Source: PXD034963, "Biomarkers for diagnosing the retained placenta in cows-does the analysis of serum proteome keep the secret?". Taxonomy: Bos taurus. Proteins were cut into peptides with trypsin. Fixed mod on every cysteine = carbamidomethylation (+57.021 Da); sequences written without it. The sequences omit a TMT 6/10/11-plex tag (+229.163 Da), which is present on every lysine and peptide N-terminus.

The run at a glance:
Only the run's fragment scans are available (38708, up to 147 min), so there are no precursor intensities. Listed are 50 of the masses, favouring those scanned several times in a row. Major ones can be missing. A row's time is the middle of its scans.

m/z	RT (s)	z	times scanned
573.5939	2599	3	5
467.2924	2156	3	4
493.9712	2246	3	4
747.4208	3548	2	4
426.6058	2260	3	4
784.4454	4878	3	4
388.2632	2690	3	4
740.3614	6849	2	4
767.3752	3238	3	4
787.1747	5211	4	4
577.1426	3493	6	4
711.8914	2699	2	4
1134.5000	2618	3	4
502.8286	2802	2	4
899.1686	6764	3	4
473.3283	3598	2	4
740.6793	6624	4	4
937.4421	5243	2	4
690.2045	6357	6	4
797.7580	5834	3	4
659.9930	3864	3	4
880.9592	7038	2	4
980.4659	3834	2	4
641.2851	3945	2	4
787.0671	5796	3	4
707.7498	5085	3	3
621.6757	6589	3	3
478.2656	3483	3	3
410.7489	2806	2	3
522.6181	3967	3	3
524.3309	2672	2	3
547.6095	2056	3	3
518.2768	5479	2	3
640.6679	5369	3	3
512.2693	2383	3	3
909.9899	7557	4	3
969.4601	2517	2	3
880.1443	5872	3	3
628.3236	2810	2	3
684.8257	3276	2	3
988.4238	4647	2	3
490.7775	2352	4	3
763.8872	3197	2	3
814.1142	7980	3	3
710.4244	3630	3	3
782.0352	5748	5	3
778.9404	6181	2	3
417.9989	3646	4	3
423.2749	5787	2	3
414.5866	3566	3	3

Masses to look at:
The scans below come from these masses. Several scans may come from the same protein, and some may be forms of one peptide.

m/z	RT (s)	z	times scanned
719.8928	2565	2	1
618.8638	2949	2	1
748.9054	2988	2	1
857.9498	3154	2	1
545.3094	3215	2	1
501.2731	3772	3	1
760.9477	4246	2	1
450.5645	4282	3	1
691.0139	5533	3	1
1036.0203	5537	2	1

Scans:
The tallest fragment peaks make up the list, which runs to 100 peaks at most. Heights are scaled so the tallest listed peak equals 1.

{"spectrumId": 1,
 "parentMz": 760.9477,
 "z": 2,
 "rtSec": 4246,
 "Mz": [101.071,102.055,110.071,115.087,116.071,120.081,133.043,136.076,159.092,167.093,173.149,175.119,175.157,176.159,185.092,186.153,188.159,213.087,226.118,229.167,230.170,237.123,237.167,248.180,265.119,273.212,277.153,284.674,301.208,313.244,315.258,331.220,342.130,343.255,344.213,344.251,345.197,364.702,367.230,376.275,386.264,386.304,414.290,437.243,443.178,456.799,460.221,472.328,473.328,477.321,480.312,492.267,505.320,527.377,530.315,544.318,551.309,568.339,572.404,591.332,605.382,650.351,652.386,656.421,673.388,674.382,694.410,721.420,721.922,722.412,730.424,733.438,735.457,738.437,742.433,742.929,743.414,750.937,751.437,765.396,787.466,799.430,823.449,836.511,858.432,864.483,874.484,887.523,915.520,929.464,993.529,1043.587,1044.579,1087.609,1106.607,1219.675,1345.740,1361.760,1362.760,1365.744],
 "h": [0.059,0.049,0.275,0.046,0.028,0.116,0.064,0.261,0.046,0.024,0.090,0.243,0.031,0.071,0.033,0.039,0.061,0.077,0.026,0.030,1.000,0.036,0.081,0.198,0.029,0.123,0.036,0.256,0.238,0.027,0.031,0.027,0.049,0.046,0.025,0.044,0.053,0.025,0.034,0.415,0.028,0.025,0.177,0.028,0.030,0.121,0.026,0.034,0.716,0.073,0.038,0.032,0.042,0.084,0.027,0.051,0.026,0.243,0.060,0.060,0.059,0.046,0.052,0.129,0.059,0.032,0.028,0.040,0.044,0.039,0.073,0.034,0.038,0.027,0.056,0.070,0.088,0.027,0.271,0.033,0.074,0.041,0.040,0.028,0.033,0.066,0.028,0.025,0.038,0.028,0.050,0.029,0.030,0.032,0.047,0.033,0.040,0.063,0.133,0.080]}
Fragment annotation: 230.170 (tag ion); 376.275 (y1); 751.437 (prec-H2O++); 301.208 (b1); 414.290 (b2); 656.421 (b4); 273.212 (a1); 527.377 (b3); 787.466 (b5); 477.321 (y2); 864.483 (y5); 101.071 (imm Q); 605.382 (y3); 993.529 (y6); 102.055 (imm E); 1106.607 (y7); 915.520 (b6); 733.438 (y4); 367.230 (y4++); 1219.675 (y8); 1043.587 (b7); 887.523 (a6); 386.304 (a2)
Best match: ALLEMQQTK via the M+1 peak
Certainty: 99%

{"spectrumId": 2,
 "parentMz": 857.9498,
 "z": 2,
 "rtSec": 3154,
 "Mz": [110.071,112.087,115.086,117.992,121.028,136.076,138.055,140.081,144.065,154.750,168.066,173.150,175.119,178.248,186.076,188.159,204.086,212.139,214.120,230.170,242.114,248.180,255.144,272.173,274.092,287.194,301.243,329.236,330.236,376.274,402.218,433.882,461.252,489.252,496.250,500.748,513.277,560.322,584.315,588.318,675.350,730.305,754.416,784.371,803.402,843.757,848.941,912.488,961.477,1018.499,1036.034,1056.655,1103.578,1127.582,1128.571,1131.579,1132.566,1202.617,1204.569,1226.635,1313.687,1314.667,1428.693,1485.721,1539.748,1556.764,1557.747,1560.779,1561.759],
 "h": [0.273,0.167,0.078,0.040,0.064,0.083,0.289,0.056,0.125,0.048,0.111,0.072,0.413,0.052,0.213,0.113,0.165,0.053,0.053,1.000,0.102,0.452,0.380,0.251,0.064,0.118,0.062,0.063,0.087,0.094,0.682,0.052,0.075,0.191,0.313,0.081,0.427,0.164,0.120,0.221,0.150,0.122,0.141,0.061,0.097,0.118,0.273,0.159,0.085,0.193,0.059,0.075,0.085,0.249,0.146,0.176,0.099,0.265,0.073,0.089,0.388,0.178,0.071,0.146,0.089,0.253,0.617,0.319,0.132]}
Fragment annotation: 230.170 (tag ion); 402.218 (b2); 513.277 (y5); 175.119 (y1); 1313.687 (y14); 255.144 (y2-NH3); 496.250 (y5-NH3); 848.941 (prec-H2O++); 1202.617 (b11); 272.173 (y2); 1127.582 (y12); 588.318 (b4); 1018.499 (b9); 489.252 (b3); 1131.579 (b10); 112.087 (imm R-NH3); 560.322 (a4); 912.488 (y10); 675.350 (b5); 754.416 (y8); 584.315 (y6); 287.194 (b1); 242.114 (int PGS); 803.402 (b6); 1226.635 (y13); 961.477 (b8); 461.252 (a3); 1428.693 (y15)
Best match: GDSVSQGTGLAPGSPR
Certainty: 99%

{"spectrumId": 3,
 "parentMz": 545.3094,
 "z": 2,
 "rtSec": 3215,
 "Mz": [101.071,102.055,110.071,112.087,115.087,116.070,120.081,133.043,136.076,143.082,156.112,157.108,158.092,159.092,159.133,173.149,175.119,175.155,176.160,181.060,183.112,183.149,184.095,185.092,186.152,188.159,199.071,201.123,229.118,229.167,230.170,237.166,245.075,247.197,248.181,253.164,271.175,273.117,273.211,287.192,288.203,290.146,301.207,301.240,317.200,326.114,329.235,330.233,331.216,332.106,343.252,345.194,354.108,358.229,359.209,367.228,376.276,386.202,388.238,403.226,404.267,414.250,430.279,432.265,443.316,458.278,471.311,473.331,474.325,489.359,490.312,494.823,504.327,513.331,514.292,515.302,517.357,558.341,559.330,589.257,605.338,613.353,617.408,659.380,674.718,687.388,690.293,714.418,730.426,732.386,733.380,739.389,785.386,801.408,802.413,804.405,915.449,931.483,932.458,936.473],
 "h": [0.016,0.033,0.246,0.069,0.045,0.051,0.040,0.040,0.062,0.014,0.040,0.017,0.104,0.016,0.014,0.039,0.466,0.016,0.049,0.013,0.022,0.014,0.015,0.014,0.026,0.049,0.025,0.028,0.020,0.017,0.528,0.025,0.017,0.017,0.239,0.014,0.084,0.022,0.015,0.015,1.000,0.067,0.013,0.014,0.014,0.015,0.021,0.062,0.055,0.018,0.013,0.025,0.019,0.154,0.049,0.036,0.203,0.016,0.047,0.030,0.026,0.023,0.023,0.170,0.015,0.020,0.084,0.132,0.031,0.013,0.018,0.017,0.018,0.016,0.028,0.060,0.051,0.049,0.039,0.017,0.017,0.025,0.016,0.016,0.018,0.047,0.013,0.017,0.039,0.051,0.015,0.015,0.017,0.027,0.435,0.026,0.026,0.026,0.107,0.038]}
Fragment annotation: 288.203 (y2); 230.170 (tag ion); 175.119 (y1); 802.413 (b5); 358.229 (b1); 158.092 (y1-NH3); 471.311 (b2); 271.175 (y2-NH3); 112.087 (imm R-NH3); 330.233 (a1); 732.386 (y6); 558.341 (b3); 687.388 (b4); 102.055 (imm E); 403.226 (y3); 201.123 (int IS); 183.112 (int IS-H2O); 229.118 (int DL); 332.106 (int SED); 157.108 (y1-H2O); 785.386 (b5-NH3); 245.075 (int ED); 386.202 (y3-NH3); 101.071 (imm Q); 443.316 (a2)
Best match: QISEDLR
Certainty: 98%

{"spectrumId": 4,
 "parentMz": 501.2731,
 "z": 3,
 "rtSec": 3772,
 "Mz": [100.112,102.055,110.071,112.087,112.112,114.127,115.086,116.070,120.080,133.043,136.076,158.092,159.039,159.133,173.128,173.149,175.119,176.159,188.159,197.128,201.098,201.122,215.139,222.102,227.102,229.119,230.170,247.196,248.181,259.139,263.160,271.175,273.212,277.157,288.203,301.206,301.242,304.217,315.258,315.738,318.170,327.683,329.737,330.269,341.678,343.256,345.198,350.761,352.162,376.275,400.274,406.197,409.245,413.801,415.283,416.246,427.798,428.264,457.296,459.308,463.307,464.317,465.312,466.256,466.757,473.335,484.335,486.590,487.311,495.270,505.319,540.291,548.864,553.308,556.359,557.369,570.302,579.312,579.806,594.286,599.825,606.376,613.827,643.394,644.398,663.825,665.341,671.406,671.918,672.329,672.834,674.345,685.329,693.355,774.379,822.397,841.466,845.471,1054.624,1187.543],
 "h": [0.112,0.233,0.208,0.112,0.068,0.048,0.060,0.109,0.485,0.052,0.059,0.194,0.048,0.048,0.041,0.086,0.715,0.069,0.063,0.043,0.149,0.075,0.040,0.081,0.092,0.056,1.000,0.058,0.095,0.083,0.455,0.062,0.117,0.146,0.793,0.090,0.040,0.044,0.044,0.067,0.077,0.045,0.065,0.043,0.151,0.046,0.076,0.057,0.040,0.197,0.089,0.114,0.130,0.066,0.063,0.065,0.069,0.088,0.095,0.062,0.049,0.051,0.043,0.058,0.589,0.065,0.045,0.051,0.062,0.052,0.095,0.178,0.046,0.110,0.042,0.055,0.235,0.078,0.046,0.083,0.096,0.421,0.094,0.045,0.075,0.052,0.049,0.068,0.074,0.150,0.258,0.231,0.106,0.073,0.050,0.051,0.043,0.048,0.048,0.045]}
Fragment annotation: 230.170 (tag ion); 175.119 (y1); 466.757 (b4++); 120.080 (imm F); 570.302 (y4); 158.092 (y1-NH3); 540.291 (b5++); 409.245 (b3++); 112.087 (imm R-NH3); 685.329 (y5); 613.827 (b6++); 259.139 (y2-NH3); 579.312 (y7++); 345.198 (b1); 495.270 (prec-H2O+++)
Best match: DKDDFFTR
Certainty: 99%

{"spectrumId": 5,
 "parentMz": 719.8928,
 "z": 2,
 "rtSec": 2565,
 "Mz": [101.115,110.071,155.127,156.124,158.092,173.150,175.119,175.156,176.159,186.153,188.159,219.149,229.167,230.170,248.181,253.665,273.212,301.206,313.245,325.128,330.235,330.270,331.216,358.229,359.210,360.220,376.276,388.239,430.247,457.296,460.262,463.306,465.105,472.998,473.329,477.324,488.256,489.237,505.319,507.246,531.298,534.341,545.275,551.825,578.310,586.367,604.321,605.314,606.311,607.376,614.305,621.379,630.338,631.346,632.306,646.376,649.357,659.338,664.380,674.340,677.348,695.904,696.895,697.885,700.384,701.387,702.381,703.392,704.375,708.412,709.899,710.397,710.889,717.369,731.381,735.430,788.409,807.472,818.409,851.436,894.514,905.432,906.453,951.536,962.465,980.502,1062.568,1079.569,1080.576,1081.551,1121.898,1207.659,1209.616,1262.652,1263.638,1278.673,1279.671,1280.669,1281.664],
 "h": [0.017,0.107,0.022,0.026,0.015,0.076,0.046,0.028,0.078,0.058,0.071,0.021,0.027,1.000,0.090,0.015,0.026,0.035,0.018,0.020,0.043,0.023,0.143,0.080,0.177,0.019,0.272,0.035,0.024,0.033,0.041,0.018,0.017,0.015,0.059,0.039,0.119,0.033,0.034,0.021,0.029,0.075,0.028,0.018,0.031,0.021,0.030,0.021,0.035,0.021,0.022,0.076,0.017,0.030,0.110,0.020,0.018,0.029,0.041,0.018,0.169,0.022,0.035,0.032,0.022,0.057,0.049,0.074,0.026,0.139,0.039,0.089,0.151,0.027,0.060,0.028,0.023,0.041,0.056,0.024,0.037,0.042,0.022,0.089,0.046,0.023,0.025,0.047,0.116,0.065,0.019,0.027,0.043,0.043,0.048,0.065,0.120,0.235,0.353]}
Fragment annotation: 230.170 (tag ion); 376.276 (y1); 359.210 (b1); 710.889 (prec-H2O++); 331.216 (a1); 708.412 (y5); 488.256 (b2); 1080.576 (y9); 632.306 (b4); 951.536 (y8); 621.379 (y4); 534.341 (y3); 731.381 (b5); 818.409 (b6); 962.465 (b8); 905.432 (b7); 807.472 (y6); 460.262 (a2); 477.324 (y2); 894.514 (y7); 545.275 (b3); 1062.568 (y9-H2O); 614.305 (b4-H2O)
Best match: EEGSVSSGTK
Certainty: 99%

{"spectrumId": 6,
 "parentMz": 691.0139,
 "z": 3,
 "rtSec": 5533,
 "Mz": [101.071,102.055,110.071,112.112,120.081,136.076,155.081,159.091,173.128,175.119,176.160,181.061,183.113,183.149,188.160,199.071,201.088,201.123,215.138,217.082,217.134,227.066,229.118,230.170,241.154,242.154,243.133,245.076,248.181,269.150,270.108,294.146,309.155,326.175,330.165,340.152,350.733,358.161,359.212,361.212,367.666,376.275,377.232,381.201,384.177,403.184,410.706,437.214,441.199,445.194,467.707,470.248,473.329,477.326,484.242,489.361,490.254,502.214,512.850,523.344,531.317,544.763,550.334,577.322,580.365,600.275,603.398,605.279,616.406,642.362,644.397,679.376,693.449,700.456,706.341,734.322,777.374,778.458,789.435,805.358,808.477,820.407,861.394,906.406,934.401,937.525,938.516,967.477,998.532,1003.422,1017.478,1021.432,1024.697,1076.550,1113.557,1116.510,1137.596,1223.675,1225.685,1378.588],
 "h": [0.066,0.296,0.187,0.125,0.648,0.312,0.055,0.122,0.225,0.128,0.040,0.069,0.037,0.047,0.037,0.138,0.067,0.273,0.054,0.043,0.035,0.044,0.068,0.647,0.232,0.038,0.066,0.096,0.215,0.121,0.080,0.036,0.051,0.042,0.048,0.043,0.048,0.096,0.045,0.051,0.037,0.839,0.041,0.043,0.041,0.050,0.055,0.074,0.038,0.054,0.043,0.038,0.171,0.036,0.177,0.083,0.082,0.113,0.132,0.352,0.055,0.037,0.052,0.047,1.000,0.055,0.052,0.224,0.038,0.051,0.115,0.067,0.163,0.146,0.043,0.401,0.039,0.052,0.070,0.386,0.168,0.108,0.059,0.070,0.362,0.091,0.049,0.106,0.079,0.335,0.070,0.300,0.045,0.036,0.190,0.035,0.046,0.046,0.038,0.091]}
Fragment annotation: 580.365 (y3); 376.275 (y1); 120.081 (imm F); 230.170 (tag ion); 734.322 (b4); 805.358 (b5); 934.401 (b6); 523.344 (y2); 1003.422 (b7-H2O); 1021.432 (b7); 102.055 (imm E); 201.123 (int SL); 173.128 (int SL-CO); 605.279 (b3); 808.477 (y5); 693.449 (y4); 199.071 (int ES-H2O); 358.161 (int LED); 245.076 (int ED); 937.525 (y6); 1378.588 (b10); 490.254 (b2); 906.406 (a6); 229.118 (int DL); 201.088 (int EA); 243.133 (int LE); 445.194 (int SLED); 215.138 (int LE-CO); 361.212 (b1); 330.165 (int ESL); 227.066 (int ED-H2O); 217.082 (int ES); 340.152 (int LED-H2O); 183.113 (int SL-H2O); 1116.510 (b8-H2O)
Best match: MEDEAESLEDLGFK
Certainty: 99%

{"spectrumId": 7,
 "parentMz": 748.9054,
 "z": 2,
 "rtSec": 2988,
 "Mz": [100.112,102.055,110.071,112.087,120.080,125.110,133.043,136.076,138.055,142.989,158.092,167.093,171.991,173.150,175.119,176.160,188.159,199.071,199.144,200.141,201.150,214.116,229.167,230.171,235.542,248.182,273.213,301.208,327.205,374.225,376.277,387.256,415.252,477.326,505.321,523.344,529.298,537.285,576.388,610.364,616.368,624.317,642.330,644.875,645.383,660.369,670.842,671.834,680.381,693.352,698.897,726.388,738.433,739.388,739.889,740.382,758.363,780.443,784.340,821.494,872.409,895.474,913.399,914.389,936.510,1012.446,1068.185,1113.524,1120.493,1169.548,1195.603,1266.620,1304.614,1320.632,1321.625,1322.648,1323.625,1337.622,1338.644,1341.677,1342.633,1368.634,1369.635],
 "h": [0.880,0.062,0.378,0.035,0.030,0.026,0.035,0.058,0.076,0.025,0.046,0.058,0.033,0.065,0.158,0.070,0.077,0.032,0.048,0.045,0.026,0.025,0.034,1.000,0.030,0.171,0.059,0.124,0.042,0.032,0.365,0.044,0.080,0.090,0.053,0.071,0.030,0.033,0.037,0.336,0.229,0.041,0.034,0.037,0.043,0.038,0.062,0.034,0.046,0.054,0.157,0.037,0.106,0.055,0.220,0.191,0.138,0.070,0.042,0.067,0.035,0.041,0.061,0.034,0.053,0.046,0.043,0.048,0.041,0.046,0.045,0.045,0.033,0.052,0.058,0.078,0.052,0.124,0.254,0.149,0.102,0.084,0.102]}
Fragment annotation: 230.171 (tag ion); 376.277 (y1); 739.889 (prec-NH3++); 758.363 (b5); 301.208 (b1); 738.433 (y4); 415.252 (b2); 523.344 (y2); 273.213 (a1); 739.388 (prec-H2O++); 1195.603 (y8); 387.256 (a2); 872.409 (b6); 120.080 (imm F); 529.298 (b3)
Best match: ANNNDNTFK via the M+1 peak
Certainty: 90%

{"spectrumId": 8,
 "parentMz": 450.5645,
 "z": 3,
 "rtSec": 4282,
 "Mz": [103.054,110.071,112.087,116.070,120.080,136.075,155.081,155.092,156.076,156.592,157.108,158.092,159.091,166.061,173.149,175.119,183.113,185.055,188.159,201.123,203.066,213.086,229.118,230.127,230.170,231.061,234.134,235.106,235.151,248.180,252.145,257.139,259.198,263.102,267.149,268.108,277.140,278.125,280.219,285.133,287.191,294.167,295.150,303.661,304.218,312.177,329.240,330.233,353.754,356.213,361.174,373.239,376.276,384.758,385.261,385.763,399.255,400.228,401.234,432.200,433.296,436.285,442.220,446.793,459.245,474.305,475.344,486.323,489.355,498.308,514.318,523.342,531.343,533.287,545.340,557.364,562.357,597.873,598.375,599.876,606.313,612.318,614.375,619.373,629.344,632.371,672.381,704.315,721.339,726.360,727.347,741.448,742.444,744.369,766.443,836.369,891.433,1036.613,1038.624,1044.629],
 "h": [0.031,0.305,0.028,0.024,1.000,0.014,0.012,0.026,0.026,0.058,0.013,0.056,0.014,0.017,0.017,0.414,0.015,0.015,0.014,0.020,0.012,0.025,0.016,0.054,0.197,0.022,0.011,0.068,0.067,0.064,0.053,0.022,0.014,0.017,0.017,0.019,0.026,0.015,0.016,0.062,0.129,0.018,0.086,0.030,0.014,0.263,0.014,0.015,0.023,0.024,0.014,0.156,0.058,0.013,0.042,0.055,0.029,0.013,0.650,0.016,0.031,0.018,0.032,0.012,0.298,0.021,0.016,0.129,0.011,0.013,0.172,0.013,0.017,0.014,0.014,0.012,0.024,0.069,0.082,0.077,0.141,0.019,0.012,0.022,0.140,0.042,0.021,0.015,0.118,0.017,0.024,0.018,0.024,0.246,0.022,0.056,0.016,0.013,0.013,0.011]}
Fragment annotation: 120.080 (imm F); 401.234 (b2); 175.119 (y1); 110.071 (imm H); 459.245 (y3); 312.177 (y2); 744.369 (b5); 230.170 (tag ion); 514.318 (b3); 373.239 (a2); 606.313 (y4); 629.344 (b4); 486.323 (a3); 287.191 (b1); 721.339 (y5); 295.150 (y2-NH3); 235.106 (int DF-CO); 285.133 (int FH); 156.592 (y2++); 158.092 (y1-NH3); 836.369 (y6); 230.127 (y3++); 442.220 (y3-NH3); 303.661 (y4++); 112.087 (imm R-NH3); 727.347 (b5-NH3); 257.139 (int FH-CO); 231.061 (int DD); 201.123 (int LD-CO); 612.318 (b4-NH3); 294.167 (y2-H2O); 263.102 (int DF); 726.360 (b5-H2O); 891.433 (b6); 432.200 (int FFH); 229.118 (int LD); 704.315 (y5-NH3); 361.174 (y5++); 259.198 (a1); 157.108 (y1-H2O); 203.066 (int DD-CO)
Best match: GNLDDFFHR
Certainty: 99%

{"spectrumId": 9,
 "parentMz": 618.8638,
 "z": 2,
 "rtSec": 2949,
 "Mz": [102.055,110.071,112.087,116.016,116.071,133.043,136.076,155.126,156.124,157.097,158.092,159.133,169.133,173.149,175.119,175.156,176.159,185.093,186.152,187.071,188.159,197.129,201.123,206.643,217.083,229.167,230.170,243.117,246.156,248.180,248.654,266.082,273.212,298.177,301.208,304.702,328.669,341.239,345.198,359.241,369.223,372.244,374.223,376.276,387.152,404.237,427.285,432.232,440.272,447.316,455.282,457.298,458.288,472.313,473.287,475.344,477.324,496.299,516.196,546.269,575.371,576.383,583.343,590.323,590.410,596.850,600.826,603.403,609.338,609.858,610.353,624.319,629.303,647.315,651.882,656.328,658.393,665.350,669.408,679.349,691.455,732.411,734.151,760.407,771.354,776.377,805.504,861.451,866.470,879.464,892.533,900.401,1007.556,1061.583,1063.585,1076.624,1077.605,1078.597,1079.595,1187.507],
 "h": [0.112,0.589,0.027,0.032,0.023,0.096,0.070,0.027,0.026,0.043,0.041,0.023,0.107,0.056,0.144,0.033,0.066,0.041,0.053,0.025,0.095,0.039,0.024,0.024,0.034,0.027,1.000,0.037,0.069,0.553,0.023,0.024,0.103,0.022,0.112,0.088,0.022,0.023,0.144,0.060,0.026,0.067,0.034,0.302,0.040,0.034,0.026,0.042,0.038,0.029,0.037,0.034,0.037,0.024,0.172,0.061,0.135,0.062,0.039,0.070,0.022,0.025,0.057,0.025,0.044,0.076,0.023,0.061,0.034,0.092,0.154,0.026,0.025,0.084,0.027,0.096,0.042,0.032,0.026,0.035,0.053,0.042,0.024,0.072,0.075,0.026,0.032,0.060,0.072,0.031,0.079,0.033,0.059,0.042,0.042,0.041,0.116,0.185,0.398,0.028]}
Fragment annotation: 230.170 (tag ion); 376.276 (y1); 610.353 (prec-NH3++); 345.198 (b1); 477.324 (y2); 609.858 (prec-H2O++); 647.315 (b4); 892.533 (y6); 760.407 (b5); 546.269 (b3); 861.451 (b6); 691.455 (y4); 590.410 (y3); 732.411 (a5); 432.232 (b2); 404.237 (a2); 805.504 (y5); 629.303 (b4-H2O)
Best match: DSNTLTK
Certainty: 99%

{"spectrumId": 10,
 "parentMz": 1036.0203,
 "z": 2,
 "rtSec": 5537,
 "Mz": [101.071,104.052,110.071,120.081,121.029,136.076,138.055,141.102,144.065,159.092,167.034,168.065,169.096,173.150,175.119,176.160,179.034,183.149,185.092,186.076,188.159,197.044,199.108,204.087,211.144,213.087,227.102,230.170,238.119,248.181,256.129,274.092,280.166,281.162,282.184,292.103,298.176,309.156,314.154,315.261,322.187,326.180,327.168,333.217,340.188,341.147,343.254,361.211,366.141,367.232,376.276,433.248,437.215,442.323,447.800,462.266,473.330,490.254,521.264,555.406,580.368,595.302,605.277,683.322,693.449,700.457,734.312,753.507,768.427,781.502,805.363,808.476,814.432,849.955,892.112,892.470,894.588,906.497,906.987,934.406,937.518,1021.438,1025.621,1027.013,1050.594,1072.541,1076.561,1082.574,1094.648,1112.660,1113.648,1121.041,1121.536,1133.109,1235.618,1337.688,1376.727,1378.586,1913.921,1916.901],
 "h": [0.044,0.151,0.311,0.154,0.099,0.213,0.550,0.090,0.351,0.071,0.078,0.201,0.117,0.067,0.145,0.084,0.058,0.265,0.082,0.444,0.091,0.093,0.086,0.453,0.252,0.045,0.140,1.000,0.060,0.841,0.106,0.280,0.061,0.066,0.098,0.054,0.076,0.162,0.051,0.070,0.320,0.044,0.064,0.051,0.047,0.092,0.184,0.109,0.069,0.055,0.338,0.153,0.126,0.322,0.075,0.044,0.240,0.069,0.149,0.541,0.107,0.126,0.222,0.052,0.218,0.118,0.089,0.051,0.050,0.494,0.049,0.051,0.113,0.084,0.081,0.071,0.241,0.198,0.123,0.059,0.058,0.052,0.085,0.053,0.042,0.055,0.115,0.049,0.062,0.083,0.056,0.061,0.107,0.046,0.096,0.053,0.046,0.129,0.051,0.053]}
Same neutral mass as scan 6, at another charge and at about the same time. Shared peaks include scan 6's b6, b7, b10, y1, y3, y4, y5 and y6.
Fragment annotation: 230.170 (tag ion); 376.276 (y1); 605.277 (b3); 693.449 (y4); 120.081 (imm F); 104.052 (imm M); 1378.586 (b10); 361.211 (b1); 580.368 (y3); 734.312 (b4); 490.254 (b2); 934.406 (b6); 937.518 (y6); 1027.013 (prec-H2O++); 1021.438 (b7); 333.217 (a1); 808.476 (y5); 805.363 (b5); 462.266 (a2); 1050.594 (y7)
Best match: MEDEAESLEDLGFK
Certainty: 90%

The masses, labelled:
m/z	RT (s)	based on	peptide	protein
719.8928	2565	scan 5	EEGSVSSGTK	FGA
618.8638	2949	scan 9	DSNTLTK	FGA
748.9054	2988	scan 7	ANNNDNTFK via the M+1 peak	FGA
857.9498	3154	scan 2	GDSVSQGTGLAPGSPR	FGA
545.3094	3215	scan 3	QISEDLR	FGA
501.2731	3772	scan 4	DKDDFFTR	FGA
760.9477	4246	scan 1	ALLEMQQTK via the M+1 peak	FGA
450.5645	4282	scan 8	GNLDDFFHR	FGA
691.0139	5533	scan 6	MEDEAESLEDLGFK	FGA
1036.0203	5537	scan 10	MEDEAESLEDLGFK	FGA

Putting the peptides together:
- Scans 1, 2, 3, 4, 5, 6, 7, 8, 9 and 10: 9 peptides of Fibrinogen alpha chain (FGA, P02672). These scans cover residues 104-110, 123-138, 253-261, 275-290, 410-419, 500-516 and 572-585 of its 615 residues.